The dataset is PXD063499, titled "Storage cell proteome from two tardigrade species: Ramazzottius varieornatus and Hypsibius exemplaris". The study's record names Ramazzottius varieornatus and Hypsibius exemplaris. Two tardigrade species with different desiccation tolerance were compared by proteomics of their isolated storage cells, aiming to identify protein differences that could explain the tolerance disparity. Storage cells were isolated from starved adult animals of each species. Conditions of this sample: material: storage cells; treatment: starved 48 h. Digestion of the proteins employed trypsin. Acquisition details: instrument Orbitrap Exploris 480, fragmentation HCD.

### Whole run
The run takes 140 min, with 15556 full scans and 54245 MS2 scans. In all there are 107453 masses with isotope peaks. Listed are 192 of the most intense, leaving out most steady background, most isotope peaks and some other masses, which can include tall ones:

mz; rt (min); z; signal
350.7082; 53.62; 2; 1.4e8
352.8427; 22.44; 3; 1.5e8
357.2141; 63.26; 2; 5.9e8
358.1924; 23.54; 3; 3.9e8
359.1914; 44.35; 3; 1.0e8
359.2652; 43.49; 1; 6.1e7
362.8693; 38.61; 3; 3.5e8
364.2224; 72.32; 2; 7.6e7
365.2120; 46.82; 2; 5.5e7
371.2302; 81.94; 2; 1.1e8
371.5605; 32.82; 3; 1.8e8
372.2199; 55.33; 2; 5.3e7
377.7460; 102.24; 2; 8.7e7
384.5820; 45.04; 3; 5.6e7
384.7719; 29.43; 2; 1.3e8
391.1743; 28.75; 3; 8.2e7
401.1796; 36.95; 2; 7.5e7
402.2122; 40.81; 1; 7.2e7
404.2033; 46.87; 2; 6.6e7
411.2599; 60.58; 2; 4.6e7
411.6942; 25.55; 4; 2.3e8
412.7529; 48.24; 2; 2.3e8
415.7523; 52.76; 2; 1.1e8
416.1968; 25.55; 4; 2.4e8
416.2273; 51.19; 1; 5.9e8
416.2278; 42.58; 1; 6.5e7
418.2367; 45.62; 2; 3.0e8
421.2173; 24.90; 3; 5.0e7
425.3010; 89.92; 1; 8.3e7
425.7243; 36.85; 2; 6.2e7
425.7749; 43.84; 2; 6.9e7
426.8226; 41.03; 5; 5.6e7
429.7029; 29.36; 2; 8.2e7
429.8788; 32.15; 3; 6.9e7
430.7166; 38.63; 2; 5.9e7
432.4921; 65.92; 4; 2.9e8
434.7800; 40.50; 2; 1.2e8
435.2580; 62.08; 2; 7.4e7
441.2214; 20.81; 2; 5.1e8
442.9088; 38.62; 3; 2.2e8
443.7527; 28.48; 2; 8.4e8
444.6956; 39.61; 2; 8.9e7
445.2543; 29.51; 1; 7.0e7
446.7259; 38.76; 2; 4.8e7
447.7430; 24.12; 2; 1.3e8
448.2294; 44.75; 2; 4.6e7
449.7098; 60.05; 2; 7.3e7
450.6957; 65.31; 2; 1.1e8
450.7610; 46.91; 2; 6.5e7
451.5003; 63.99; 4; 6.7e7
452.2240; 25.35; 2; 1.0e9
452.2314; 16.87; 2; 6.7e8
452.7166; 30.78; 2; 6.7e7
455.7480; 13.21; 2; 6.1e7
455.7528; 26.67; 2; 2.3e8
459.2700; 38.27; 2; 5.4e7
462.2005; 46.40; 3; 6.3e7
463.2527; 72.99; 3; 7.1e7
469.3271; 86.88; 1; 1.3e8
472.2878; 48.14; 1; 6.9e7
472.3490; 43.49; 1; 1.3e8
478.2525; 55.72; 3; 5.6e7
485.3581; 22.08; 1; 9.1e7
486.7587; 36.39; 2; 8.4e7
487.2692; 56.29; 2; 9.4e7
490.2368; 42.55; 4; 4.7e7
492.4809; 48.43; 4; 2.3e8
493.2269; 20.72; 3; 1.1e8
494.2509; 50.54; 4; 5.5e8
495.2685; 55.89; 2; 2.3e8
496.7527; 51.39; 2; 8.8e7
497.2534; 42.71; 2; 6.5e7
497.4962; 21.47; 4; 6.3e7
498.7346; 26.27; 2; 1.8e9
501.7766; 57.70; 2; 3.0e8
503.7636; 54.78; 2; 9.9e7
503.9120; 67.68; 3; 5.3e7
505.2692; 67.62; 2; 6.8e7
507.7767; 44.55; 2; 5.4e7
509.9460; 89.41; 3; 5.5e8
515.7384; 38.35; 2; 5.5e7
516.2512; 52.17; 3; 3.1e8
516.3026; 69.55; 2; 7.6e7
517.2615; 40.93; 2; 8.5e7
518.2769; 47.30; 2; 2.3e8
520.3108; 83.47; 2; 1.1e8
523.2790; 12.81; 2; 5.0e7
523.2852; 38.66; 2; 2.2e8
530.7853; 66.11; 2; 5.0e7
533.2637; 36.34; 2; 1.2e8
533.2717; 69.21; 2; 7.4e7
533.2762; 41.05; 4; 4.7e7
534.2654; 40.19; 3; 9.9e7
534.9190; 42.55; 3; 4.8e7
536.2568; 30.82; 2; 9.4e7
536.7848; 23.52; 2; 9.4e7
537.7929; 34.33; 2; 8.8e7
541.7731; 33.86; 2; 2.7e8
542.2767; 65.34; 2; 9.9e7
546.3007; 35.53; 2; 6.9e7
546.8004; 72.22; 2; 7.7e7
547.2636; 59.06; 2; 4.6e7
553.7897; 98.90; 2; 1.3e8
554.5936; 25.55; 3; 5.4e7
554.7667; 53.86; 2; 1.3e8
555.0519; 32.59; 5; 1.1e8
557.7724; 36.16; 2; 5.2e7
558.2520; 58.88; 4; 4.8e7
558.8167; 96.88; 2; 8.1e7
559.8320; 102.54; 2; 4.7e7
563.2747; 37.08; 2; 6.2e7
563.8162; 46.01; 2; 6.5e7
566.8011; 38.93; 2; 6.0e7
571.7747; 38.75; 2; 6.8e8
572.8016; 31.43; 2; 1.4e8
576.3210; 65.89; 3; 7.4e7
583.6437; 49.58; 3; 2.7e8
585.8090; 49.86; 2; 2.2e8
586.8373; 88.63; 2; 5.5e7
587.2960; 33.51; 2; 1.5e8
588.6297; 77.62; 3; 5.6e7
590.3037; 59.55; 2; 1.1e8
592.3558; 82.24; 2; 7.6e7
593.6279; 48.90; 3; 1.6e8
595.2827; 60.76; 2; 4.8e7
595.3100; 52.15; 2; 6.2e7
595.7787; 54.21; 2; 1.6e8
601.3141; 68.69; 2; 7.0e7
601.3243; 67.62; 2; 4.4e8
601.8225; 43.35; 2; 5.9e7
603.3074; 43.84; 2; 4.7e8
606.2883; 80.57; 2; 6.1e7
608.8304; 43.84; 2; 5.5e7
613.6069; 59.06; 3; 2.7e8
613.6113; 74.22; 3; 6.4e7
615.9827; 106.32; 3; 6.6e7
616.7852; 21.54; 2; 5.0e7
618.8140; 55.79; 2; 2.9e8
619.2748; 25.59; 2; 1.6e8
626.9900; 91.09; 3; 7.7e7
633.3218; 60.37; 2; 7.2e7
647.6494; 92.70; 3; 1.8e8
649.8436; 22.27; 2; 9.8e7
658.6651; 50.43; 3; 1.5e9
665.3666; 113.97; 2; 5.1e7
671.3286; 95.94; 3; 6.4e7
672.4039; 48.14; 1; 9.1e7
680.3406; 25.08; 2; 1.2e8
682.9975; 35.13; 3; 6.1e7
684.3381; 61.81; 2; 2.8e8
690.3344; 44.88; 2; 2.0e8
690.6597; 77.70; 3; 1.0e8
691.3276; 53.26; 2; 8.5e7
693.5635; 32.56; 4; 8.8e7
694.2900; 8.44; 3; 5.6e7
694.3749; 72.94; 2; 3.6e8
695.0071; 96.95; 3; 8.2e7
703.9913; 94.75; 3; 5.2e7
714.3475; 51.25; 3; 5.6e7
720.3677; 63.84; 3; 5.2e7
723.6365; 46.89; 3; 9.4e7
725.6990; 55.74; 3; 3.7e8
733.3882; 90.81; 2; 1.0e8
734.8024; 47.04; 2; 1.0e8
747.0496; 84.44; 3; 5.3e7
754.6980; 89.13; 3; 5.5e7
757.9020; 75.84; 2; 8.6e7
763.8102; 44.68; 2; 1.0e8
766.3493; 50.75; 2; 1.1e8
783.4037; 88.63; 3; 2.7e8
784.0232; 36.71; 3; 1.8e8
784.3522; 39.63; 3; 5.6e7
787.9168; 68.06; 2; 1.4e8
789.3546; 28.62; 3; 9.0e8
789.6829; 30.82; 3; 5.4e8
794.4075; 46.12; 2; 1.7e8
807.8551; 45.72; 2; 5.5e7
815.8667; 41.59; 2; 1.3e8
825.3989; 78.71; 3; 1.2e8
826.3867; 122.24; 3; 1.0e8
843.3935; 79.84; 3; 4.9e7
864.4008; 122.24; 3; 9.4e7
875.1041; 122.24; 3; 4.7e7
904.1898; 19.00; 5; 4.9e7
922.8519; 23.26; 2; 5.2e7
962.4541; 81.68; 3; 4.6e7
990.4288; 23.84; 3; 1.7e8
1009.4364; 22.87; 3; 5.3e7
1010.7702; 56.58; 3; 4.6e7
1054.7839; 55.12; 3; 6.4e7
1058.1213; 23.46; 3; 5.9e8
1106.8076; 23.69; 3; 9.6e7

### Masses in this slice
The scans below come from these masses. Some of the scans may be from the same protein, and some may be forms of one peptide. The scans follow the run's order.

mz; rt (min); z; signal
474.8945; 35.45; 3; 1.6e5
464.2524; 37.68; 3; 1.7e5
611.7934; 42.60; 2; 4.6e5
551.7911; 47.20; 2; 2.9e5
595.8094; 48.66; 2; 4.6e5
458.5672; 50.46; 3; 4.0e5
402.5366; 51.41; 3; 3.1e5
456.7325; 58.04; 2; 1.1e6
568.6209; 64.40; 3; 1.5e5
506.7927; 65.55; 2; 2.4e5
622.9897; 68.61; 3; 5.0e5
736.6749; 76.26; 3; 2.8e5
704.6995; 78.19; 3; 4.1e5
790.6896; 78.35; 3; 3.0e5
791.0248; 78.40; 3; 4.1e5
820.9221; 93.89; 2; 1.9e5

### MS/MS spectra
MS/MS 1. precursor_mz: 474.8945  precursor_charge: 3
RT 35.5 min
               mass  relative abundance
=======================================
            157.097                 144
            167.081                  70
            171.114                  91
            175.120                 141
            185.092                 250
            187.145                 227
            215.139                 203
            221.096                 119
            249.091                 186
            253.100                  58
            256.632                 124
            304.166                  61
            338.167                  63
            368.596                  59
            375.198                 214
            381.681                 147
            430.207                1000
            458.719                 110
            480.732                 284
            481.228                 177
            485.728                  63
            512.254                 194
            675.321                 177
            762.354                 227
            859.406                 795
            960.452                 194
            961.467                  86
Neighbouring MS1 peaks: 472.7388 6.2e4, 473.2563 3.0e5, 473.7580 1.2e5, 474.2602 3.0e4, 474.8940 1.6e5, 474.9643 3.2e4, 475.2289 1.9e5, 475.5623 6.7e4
Proposed sequence: M[+15.9949]TTLTPSYHAER, probability 0.99
Source protein: Glutamine-dependent NAD(+) synthetase (RvY_08491-1, A0A1D1V5Y9)
Fragment annotation: 175.120 [y1], 304.166 [y2], 375.198 [y3], 512.254 [y4], 256.632 [y4++], 675.321 [y5], 338.167 [y5++], 762.354 [y6], 381.681 [y6++], 859.406 [y7], 430.207 [y7++], 960.452 [y8], 480.732 [y8++], 249.091 [b2], 185.092 [b2-CH4SO], 221.096 [a2], 187.145 [internal TL-CO], 215.139 [internal TL]

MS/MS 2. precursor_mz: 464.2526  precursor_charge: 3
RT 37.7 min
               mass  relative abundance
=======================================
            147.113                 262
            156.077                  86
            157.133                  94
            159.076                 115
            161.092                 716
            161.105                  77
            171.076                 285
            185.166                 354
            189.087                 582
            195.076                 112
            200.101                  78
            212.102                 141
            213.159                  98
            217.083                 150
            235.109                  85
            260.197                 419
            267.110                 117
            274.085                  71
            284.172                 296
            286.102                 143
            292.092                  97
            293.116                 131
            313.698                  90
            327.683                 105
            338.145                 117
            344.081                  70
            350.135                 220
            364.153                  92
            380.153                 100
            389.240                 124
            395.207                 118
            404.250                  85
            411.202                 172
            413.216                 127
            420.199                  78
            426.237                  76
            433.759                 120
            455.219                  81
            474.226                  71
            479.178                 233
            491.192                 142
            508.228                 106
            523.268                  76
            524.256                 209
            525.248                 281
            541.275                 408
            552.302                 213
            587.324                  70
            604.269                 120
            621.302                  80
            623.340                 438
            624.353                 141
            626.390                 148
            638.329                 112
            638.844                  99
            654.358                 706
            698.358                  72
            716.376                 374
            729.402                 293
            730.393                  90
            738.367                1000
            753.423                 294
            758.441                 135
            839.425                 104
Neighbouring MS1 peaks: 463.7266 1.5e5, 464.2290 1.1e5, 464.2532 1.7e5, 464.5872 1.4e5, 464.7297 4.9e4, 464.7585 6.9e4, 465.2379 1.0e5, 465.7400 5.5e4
Proposed sequence: NPNAQIVIQEHK, probability 0.99
Source protein: GOLD domain-containing protein (RvY_14301-1, A0A1D1VUQ3)
Fragment annotation: 147.113 [y1], 284.172 [y2], 413.216 [y3], 541.275 [y4], 654.358 [y5], 327.683 [y5++], 753.423 [y6], 433.759 [y7++], 426.237 [y11+++], 212.102 [b2], 525.248 [b5], 638.329 [b6], 395.207 [y3-H2O], 523.268 [y4-H2O], 195.076 [b2-NH3], 380.153 [b4-NH3], 621.302 [b6-NH3], 411.202 [internal PNAQ]

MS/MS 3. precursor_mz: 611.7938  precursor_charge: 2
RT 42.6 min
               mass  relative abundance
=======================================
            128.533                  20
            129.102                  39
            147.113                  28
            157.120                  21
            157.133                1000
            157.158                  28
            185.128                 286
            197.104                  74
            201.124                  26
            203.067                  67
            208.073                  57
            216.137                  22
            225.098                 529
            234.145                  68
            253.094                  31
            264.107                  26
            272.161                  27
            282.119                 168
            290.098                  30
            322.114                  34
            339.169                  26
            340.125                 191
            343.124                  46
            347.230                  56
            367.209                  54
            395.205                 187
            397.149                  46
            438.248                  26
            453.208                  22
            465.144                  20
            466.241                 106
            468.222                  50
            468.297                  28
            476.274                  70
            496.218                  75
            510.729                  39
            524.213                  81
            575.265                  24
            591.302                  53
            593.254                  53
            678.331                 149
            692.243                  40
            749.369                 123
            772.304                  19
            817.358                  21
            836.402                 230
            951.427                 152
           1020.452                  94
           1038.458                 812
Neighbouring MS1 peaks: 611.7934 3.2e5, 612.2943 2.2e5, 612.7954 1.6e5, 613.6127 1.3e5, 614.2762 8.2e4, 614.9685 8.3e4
Proposed sequence: AISDSASDELSK, probability 0.99
Source protein: EF-hand domain-containing protein (RvY_08836-1, A0A1D1VBV8)
Fragment annotation: 147.113 [y1], 234.145 [y2], 347.230 [y3], 476.274 [y4], 591.302 [y5], 678.331 [y6], 749.369 [y7], 836.402 [y8], 951.427 [y9], 1038.458 [y10], 185.128 [b2], 272.161 [b3], 129.102 [y1-H2O], 216.137 [y2-H2O], 1020.452 [y10-H2O], 510.729 [y10-H2O++], 157.133 [a2], 201.124 [internal IS], 203.067 [internal SD], 290.098 [internal SDS]

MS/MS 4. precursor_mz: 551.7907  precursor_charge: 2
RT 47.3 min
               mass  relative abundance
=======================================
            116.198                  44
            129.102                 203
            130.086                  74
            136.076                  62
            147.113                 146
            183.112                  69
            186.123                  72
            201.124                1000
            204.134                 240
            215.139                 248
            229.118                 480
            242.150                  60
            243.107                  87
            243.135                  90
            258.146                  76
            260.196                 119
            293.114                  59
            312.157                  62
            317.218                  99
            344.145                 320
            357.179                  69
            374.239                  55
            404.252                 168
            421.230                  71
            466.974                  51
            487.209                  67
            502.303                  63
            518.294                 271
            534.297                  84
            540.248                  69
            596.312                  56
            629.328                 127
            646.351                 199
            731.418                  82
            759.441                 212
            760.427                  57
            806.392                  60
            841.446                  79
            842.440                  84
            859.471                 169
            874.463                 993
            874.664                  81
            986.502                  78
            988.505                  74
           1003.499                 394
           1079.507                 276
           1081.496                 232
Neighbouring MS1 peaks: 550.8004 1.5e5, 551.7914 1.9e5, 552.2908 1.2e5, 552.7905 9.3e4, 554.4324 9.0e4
Proposed sequence: VEDLQNSLGK, probability 0.99
Source protein: GOLD domain-containing protein (RvY_14301-1, A0A1D1VUQ3)
Fragment annotation: 147.113 [y1], 204.134 [y2], 317.218 [y3], 404.252 [y4], 518.294 [y5], 646.351 [y6], 759.441 [y7], 874.463 [y8], 1003.499 [y9], 229.118 [b2], 344.145 [b3], 129.102 [y1-H2O], 130.086 [y1-NH3], 186.123 [y2-H2O], 629.328 [y6-NH3], 201.124 [a2], 242.150 [internal LQ], 243.107 [internal QN], 258.146 [internal SLG], 357.179 [internal DLQ]

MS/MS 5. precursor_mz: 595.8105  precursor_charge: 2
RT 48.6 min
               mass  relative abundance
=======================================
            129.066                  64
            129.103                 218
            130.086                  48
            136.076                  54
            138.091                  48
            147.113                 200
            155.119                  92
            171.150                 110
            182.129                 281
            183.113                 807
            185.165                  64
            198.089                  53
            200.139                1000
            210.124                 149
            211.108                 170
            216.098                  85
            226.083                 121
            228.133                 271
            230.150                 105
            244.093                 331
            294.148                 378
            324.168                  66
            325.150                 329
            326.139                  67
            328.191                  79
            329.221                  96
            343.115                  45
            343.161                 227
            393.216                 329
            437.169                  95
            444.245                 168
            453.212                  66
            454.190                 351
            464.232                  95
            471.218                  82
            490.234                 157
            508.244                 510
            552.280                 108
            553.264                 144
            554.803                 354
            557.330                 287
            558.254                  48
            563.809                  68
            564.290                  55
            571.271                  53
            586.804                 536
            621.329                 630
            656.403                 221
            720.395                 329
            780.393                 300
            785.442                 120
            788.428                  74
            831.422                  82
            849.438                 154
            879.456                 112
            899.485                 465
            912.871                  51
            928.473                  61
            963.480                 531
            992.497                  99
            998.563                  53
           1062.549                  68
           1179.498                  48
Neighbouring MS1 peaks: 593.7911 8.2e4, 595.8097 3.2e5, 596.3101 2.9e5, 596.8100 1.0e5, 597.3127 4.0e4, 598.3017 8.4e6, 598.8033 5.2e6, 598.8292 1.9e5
Proposed sequence: QVNEVIDVM[+15.9949]K, probability 0.99
Source protein: V-SNARE coiled-coil homology domain-containing protein (RvY_02620-1, A0A1D1UR60)
Fragment annotation: 147.113 [y1], 294.148 [y2], 393.216 [y3], 508.244 [y4], 621.329 [y5], 720.395 [y6], 849.438 [y7], 963.480 [y8], 1062.549 [y9], 228.133 [b2], 471.218 [b4], 129.103 [y1-H2O], 130.086 [y1-NH3], 230.150 [y2-CH4SO], 444.245 [y4-CH4SO], 490.234 [y4-H2O], 557.330 [y5-CH4SO], 785.442 [y7-CH4SO], 831.422 [y7-H2O], 899.485 [y8-CH4SO], 210.124 [b2-H2O], 211.108 [b2-NH3], 324.168 [b3-H2O], 325.150 [b3-NH3], 453.212 [b4-H2O], 454.190 [b4-NH3], 552.280 [b5-H2O], 553.264 [b5-NH3], 780.393 [b7-H2O], 879.456 [b8-H2O], 200.139 [a2], 563.809 [prec-CH4SO++], 586.804 [prec-H2O++], 216.098 [internal NE-CO], 226.083 [internal NE-H2O], 244.093 [internal NE], 343.161 [internal VNE]

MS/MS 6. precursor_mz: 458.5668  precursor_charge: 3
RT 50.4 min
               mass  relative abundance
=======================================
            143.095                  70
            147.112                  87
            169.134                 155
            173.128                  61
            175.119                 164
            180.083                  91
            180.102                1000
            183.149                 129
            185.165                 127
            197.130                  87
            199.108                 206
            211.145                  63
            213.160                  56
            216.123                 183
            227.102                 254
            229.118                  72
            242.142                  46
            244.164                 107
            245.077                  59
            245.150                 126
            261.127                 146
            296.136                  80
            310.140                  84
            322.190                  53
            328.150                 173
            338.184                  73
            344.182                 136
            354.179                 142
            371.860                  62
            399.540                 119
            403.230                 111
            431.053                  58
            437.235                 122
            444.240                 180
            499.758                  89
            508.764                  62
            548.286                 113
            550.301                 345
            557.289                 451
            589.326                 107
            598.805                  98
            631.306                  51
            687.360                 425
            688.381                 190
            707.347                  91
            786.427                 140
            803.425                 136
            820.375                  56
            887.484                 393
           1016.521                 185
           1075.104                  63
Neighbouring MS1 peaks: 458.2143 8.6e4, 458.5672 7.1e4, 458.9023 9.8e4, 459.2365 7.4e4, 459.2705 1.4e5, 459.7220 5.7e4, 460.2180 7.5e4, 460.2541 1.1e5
Proposed sequence: IM[+15.9949]PETVHFVER, probability 0.99
Source protein: glutathione transferase (RvY_00525-1, A0A1D1UH36)
Fragment annotation: 175.119 [y1], 403.230 [y3], 550.301 [y4], 687.360 [y5], 344.182 [y5++], 786.427 [y6], 887.484 [y7], 444.240 [y7++], 1016.521 [y8], 508.764 [y8++], 557.289 [y9++], 371.860 [y9+++], 261.127 [b2], 499.758 [y8-H2O++], 548.286 [y9-H2O++], 197.130 [b2-CH4SO], 437.235 [prec-CH4SO+++], 310.140 [internal PET-H2O], 328.150 [internal PET], 338.184 [internal TVH]

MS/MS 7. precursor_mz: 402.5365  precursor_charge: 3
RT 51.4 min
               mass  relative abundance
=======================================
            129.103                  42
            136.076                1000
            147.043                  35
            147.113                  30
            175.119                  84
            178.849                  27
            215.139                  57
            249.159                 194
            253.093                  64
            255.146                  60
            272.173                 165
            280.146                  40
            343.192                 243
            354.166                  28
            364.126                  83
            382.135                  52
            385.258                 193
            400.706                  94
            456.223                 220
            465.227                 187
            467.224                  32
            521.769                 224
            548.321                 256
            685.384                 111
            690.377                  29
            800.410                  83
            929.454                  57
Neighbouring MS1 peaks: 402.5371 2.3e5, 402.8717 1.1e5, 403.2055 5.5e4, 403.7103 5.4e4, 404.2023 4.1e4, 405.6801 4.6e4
Proposed sequence: YIEDHYLPR, probability 0.99
Source protein: Glutamine-dependent NAD(+) synthetase (RvY_08491-1, A0A1D1V5Y9)
Fragment annotation: 175.119 [y1], 272.173 [y2], 385.258 [y3], 548.321 [y4], 685.384 [y5], 343.192 [y5++], 800.410 [y6], 400.706 [y6++], 929.454 [y7], 465.227 [y7++], 521.769 [y8++], 255.146 [y2-NH3], 456.223 [y7-H2O++], 249.159 [a2], 253.093 [internal DH], 364.126 [internal EDH-H2O], 382.135 [internal EDH], 136.076 [imm Y]

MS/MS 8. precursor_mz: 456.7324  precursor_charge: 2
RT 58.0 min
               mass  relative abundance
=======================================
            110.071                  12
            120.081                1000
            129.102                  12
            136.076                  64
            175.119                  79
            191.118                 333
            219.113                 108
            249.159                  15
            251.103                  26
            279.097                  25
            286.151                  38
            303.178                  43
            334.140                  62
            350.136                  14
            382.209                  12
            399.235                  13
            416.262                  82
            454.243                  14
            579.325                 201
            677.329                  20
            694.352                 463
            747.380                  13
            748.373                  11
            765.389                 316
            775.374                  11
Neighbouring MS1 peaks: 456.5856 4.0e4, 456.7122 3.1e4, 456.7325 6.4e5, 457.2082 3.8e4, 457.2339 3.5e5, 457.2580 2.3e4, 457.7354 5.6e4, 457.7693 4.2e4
Proposed sequence: FADYLQR, probability 0.99
Source protein: glutathione transferase (RvY_00525-1, A0A1D1UH36)
Fragment annotation: 175.119 [y1], 303.178 [y2], 416.262 [y3], 579.325 [y4], 694.352 [y5], 765.389 [y6], 219.113 [b2], 334.140 [b3], 286.151 [y2-NH3], 399.235 [y3-NH3], 677.329 [y5-NH3], 747.380 [y6-H2O], 191.118 [a2], 251.103 [internal DY-CO], 279.097 [internal DY], 350.136 [internal ADY], 120.081 [imm F], 136.076 [imm Y]

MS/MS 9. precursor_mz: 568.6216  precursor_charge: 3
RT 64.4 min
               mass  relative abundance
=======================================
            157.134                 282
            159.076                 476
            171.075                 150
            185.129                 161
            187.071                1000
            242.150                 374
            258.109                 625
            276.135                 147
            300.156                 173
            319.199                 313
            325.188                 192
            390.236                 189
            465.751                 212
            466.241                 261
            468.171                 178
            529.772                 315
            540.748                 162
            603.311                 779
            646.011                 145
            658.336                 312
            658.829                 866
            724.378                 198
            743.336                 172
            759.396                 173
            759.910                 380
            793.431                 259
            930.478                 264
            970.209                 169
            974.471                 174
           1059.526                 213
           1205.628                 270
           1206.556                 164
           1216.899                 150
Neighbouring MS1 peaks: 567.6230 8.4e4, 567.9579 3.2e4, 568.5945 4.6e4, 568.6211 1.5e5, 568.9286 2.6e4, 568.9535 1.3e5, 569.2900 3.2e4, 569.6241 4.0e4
Proposed sequence: ADALQFGAHQFQATAK, probability 0.99
Source protein: V-SNARE coiled-coil homology domain-containing protein (RvY_02620-1, A0A1D1UR60)
Fragment annotation: 319.199 [y3], 390.236 [y4], 793.431 [y7], 930.478 [y8], 465.751 [y8++], 529.772 [y10++], 1205.628 [y11], 603.311 [y11++], 759.396 [y14++], 187.071 [b2], 258.109 [b3], 658.336 [y12-H2O++], 658.829 [y12-NH3++], 159.076 [a2], 157.134 [internal AL-CO], 185.129 [internal AL], 242.150 [internal LQ], 276.135 [internal QF], 300.156 [internal DAL]

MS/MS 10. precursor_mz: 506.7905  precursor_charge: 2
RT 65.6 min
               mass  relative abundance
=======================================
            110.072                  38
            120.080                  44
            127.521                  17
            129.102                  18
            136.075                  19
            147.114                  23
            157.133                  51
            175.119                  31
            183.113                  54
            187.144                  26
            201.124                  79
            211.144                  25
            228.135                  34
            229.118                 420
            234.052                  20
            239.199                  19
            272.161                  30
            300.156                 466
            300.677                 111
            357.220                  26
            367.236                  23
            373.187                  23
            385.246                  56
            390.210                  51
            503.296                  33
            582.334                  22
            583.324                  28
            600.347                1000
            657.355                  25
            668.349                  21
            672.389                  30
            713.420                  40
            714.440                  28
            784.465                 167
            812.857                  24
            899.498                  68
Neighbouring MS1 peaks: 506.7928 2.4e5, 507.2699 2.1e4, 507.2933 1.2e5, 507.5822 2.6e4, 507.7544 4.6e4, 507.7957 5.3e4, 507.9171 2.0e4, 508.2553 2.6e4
Proposed sequence: LDALPLSGAR, probability 0.90
Source protein: Polyprenyldihydroxybenzoate methyltransferase (RvY_11363-1, A0A1D1VFX9)
Fragment annotation: 175.119 [y1], 390.210 [y4], 503.296 [y5], 600.347 [y6], 300.677 [y6++], 357.220 [y7++], 784.465 [y8], 899.498 [y9], 229.118 [b2], 300.156 [b3], 373.187 [y4-NH3], 582.334 [y6-H2O], 583.324 [y6-NH3], 201.124 [a2], 272.161 [a3], 211.144 [internal LP]

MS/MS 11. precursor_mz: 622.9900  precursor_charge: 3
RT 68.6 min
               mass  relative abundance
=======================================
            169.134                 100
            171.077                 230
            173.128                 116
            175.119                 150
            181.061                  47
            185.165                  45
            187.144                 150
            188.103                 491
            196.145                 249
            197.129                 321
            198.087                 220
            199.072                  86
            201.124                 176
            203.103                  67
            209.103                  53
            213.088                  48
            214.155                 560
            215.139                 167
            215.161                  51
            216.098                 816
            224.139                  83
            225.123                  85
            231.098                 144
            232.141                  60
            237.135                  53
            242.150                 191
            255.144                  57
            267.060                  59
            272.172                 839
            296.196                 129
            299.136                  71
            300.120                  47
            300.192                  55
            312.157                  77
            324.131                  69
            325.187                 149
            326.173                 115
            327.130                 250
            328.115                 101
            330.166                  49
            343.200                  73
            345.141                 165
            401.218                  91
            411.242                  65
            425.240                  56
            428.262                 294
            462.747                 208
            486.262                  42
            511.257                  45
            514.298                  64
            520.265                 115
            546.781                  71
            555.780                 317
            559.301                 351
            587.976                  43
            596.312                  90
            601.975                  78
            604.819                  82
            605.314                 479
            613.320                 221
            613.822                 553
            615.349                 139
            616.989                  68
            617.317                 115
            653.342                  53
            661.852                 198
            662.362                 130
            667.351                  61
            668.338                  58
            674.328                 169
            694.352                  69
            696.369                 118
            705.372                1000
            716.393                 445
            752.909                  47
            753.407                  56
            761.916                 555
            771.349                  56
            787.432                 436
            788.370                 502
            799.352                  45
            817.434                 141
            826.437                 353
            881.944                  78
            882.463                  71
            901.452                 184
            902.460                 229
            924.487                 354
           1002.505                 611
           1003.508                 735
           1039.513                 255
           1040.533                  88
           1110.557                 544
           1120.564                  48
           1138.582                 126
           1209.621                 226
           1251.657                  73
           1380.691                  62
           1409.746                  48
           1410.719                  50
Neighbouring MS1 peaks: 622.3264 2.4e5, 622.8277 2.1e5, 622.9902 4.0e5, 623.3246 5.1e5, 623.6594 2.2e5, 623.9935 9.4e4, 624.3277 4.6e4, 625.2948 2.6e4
Proposed sequence: NTEISLVADHATTIEPR, probability 0.99
Source protein: Uncharacterized protein (RvY_01983-1, A0A1D1UI76)
Fragment annotation: 175.119 [y1], 272.172 [y2], 401.218 [y3], 514.298 [y4], 615.349 [y5], 716.393 [y6], 787.432 [y7], 924.487 [y8], 462.747 [y8++], 1039.513 [y9], 520.265 [y9++], 1110.557 [y10], 555.780 [y10++], 1209.621 [y11], 605.314 [y11++], 661.852 [y12++], 1409.746 [y13], 705.372 [y13++], 761.916 [y14++], 826.437 [y15++], 216.098 [b2], 345.141 [b3], 255.144 [y2-NH3], 511.257 [y9-H2O++], 546.781 [y10-H2O++], 596.312 [y11-H2O++], 653.342 [y12-NH3++], 696.369 [y13-H2O++], 752.909 [y14-H2O++], 753.407 [y14-NH3++], 817.434 [y15-H2O++], 198.087 [b2-H2O], 199.072 [b2-NH3], 327.130 [b3-H2O], 328.115 [b3-NH3], 668.338 [b13-H2O++], 188.103 [a2], 616.989 [prec-H2O+++], 617.317 [prec-NH3+++], 173.128 [internal IS-CO], 187.144 [internal TI-CO], 197.129 [internal TI-H2O], 201.124 [internal IS], 203.103 [internal TT], 209.103 [internal HA], 213.088 [internal TE-H2O], 215.139 [internal TI], 231.098 [internal TE], 300.192 [internal SLV], 312.157 [internal EIS-H2O], 324.131 [internal ADH], 330.166 [internal EIS]

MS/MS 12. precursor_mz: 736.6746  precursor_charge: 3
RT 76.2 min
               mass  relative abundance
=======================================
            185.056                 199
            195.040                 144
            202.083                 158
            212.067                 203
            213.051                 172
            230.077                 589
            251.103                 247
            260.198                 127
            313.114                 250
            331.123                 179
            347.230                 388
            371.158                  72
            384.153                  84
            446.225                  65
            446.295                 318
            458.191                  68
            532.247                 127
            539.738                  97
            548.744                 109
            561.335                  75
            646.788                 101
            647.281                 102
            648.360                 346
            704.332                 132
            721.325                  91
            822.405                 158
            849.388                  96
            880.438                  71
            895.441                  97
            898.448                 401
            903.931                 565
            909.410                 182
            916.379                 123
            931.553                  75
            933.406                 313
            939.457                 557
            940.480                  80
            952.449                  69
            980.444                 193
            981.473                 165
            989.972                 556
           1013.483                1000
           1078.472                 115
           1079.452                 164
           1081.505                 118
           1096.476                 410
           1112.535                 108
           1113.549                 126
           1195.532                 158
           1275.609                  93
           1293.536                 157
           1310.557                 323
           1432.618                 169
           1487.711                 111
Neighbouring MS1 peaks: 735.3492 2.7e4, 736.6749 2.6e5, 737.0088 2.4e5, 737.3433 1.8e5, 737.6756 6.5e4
Proposed sequence: DNTAYRPDYVDYSSDVSIK, probability 0.99
Source protein: Uncharacterized protein (RvY_01983-1, A0A1D1UI76)
Fragment annotation: 260.198 [y2], 347.230 [y3], 446.295 [y4], 561.335 [y5], 648.360 [y6], 898.448 [y8], 1013.483 [y9], 1112.535 [y10], 1275.609 [y11], 1487.711 [y13], 822.405 [y14++], 903.931 [y15++], 939.457 [y16++], 989.972 [y17++], 230.077 [b2], 331.123 [b3], 721.325 [b6], 933.406 [b8], 1096.476 [b9], 548.744 [b9++], 1195.532 [b10], 1310.557 [b11], 880.438 [y8-H2O], 981.473 [y17-NH3++], 212.067 [b2-H2O], 213.051 [b2-NH3], 313.114 [b3-H2O], 384.153 [b4-H2O], 916.379 [b8-NH3], 1078.472 [b9-H2O], 1079.452 [b9-NH3], 539.738 [b9-H2O++], 1293.536 [b11-NH3], 646.788 [b11-H2O++], 647.281 [b11-NH3++], 202.083 [a2], 251.103 [internal YS]

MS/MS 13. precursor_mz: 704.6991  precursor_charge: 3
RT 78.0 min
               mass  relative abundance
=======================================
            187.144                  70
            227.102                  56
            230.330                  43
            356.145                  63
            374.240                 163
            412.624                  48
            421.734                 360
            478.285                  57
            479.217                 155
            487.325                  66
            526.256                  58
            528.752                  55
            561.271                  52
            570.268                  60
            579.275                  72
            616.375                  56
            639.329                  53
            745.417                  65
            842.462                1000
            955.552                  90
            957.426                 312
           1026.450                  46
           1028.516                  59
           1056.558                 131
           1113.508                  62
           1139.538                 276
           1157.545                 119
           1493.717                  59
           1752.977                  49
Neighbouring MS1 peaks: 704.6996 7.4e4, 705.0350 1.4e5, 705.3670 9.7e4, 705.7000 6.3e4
Proposed sequence: ISTHSNTTDVTLPEELGLGK, probability 0.90
Source protein: Uncharacterized protein (RvY_01983-1, A0A1D1UI76)
Fragment annotation: 374.240 [y4], 487.325 [y5], 745.417 [y7], 842.462 [y8], 421.734 [y8++], 955.552 [y9], 957.426 [b9], 479.217 [b9++], 528.752 [b10++], 1157.545 [b11], 579.275 [b11++], 1139.538 [b11-H2O], 570.268 [b11-H2O++], 227.102 [internal PE], 356.145 [internal PEE]

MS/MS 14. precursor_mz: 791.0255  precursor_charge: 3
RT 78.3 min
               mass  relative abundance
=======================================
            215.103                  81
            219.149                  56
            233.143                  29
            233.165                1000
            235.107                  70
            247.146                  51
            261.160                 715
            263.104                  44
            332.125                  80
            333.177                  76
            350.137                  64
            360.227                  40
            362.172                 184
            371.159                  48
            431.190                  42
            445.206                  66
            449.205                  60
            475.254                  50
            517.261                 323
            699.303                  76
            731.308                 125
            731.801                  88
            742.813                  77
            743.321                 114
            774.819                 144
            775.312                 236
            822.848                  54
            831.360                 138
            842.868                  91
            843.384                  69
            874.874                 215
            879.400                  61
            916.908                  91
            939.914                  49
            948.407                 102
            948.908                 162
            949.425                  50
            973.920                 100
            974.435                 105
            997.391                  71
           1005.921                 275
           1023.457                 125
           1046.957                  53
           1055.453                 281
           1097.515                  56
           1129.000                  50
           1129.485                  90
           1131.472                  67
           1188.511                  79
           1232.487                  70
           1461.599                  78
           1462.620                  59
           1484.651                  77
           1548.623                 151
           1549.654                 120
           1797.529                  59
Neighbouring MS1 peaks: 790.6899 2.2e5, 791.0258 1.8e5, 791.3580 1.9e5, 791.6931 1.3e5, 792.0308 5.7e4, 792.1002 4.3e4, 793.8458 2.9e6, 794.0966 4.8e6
Proposed sequence: IFVDFSLSGSEGHDQSM[+15.9949]PSGEK picked at isotope +1, probability 0.98
Source protein: Glutamine-dependent NAD(+) synthetase (RvY_08491-1, A0A1D1V5Y9)
Fragment annotation: 333.177 [y3], 517.261 [y5], 879.400 [y8], 1131.472 [y10], 1188.511 [y11], 1461.599 [y14], 731.308 [y14++], 1548.623 [y15], 774.819 [y15++], 831.360 [y16++], 874.874 [y17++], 948.407 [y18++], 1005.921 [y19++], 1055.453 [y20++], 1129.000 [y21++], 261.160 [b2], 360.227 [b3], 475.254 [b4], 431.190 [y8-H2O++], 699.303 [y14-CH4SO++], 742.813 [y15-CH4SO++], 822.848 [y16-NH3++], 973.920 [y19-CH4SO++], 997.391 [y19-NH3++], 1023.457 [y20-CH4SO++], 1046.957 [y20-NH3++], 233.165 [a2], 215.103 [internal VD], 219.149 [internal FV-CO], 235.107 [internal FS], 247.146 [internal FV], 263.104 [internal DF], 332.125 [internal SM[+15.9949]P], 350.137 [internal DFS], 362.172 [internal FVD], 371.159 [internal PSGE], 449.205 [internal VDFS], 743.321 [y15-CH4SO++ isotope], 948.908 [y18++ isotope]

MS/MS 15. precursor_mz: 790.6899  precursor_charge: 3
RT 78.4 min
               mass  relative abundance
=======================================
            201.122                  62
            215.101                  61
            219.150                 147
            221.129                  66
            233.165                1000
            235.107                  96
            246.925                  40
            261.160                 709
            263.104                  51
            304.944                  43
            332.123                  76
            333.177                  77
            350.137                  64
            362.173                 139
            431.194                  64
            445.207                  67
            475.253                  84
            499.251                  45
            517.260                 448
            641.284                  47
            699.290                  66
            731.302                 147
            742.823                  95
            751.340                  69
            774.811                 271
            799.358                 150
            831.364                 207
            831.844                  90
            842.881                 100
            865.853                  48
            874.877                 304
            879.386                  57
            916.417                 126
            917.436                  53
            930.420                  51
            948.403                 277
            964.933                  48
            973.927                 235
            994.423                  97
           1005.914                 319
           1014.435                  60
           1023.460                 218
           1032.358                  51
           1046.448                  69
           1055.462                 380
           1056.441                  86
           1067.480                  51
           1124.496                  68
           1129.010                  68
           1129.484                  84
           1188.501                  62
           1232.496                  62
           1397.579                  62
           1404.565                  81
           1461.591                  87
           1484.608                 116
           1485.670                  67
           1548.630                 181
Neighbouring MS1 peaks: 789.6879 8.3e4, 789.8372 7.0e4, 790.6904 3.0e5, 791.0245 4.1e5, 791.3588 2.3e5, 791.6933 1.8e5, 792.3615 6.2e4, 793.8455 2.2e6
Proposed sequence: IFVDFSLSGSEGHDQSM[+15.9949]PSGEK, probability 0.99
Source protein: Glutamine-dependent NAD(+) synthetase (RvY_08491-1, A0A1D1V5Y9)
Fragment annotation: 333.177 [y3], 517.260 [y5], 751.340 [y7], 879.386 [y8], 994.423 [y9], 1188.501 [y11], 1404.565 [y13], 1461.591 [y14], 731.302 [y14++], 1548.630 [y15], 774.811 [y15++], 831.364 [y16++], 874.877 [y17++], 948.403 [y18++], 1005.914 [y19++], 1055.462 [y20++], 1129.010 [y21++], 261.160 [b2], 475.253 [b4], 499.251 [y5-H2O], 431.194 [y8-H2O++], 930.420 [y9-CH4SO], 1067.480 [y10-CH4SO], 1124.496 [y11-CH4SO], 799.358 [y16-CH4SO++], 842.881 [y17-CH4SO++], 865.853 [y17-H2O++], 973.927 [y19-CH4SO++], 1023.460 [y20-CH4SO++], 1046.448 [y20-H2O++], 233.165 [a2], 201.122 [internal SL], 215.101 [internal VD], 235.107 [internal FS], 263.104 [internal DF], 332.123 [internal DFS-H2O], 350.137 [internal DFS], 362.173 [internal FVD]

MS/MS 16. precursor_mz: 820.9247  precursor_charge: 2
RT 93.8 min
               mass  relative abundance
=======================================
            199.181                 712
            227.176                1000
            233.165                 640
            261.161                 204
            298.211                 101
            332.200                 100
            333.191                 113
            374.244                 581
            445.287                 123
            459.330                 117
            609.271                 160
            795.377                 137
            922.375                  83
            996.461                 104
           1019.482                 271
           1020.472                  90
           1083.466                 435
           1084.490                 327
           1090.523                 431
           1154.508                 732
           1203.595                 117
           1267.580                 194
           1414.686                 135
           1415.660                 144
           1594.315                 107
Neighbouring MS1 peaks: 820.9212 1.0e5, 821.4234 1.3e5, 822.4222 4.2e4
Proposed sequence: ILFIASSNSVM[+15.9949]EWK, probability 0.99
Source protein: Cytochrome c oxidase subunit 1 (cox1, A0A1C9ZQ78)
Fragment annotation: 333.191 [y2], 609.271 [y4], 795.377 [y6], 996.461 [y8], 1083.466 [y9], 1154.508 [y10], 1267.580 [y11], 1414.686 [y12], 227.176 [b2], 374.244 [b3], 1019.482 [y9-CH4SO], 1090.523 [y10-CH4SO], 1203.595 [y11-CH4SO], 199.181 [a2], 233.165 [internal LF-CO], 261.161 [internal LF], 332.200 [internal FIA]

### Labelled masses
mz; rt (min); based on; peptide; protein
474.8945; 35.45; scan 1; M[+15.9949]TTLTPSYHAER; Glutamine-dependent NAD(+) synthetase (A0A1D1V5Y9)
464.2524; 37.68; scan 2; NPNAQIVIQEHK; GOLD domain-containing protein (A0A1D1VUQ3)
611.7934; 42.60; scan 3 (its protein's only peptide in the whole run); AISDSASDELSK; EF-hand domain-containing protein (A0A1D1VBV8) (rests on one peptide)
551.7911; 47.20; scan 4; VEDLQNSLGK; GOLD domain-containing protein (A0A1D1VUQ3)
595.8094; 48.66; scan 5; QVNEVIDVM[+15.9949]K; V-SNARE coiled-coil homology domain-containing protein (A0A1D1UR60)
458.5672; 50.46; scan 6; IM[+15.9949]PETVHFVER; glutathione transferase (A0A1D1UH36)
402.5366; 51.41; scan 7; YIEDHYLPR; Glutamine-dependent NAD(+) synthetase (A0A1D1V5Y9)
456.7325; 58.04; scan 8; FADYLQR; glutathione transferase (A0A1D1UH36)
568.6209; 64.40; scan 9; ADALQFGAHQFQATAK; V-SNARE coiled-coil homology domain-containing protein (A0A1D1UR60)
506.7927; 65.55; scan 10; LDALPLSGAR; Polyprenyldihydroxybenzoate methyltransferase (A0A1D1VFX9)
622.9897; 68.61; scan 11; NTEISLVADHATTIEPR; Uncharacterized protein (A0A1D1UI76)
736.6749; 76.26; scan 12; DNTAYRPDYVDYSSDVSIK; Uncharacterized protein (A0A1D1UI76)
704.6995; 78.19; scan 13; ISTHSNTTDVTLPEELGLGK; Uncharacterized protein (A0A1D1UI76)
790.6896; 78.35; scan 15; IFVDFSLSGSEGHDQSM[+15.9949]PSGEK; Glutamine-dependent NAD(+) synthetase (A0A1D1V5Y9)
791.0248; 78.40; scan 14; IFVDFSLSGSEGHDQSM[+15.9949]PSGEK picked at isotope +1; Glutamine-dependent NAD(+) synthetase (A0A1D1V5Y9)
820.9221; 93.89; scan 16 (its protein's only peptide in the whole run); ILFIASSNSVM[+15.9949]EWK; cox1 (rests on one peptide)

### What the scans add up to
- Scans 1, 7, 14 and 15: 3 peptides of Glutamine-dependent NAD(+) synthetase (RvY_08491-1, A0A1D1V5Y9). These scans cover residues 137-145, 301-322 and 652-663 of its 725 residues.
- Scans 2 and 4: 2 peptides of GOLD domain-containing protein (RvY_14301-1, A0A1D1VUQ3). These scans cover residues 70-81 and 147-156 of its 234 residues.
- Scans 5 and 9: 2 peptides of V-SNARE coiled-coil homology domain-containing protein (RvY_02620-1, A0A1D1UR60). These scans cover residues 31-40 and 60-75 of its 157 residues.
- Scans 6 and 8: 2 peptides of glutathione transferase (RvY_00525-1, A0A1D1UH36). These scans cover residues 126-136 and 197-203 of its 209 residues.
- Scans 11, 12 and 13: 3 peptides of Uncharacterized protein (RvY_01983-1, A0A1D1UI76). These scans cover residues 10-28 and 116-152 of its 158 residues.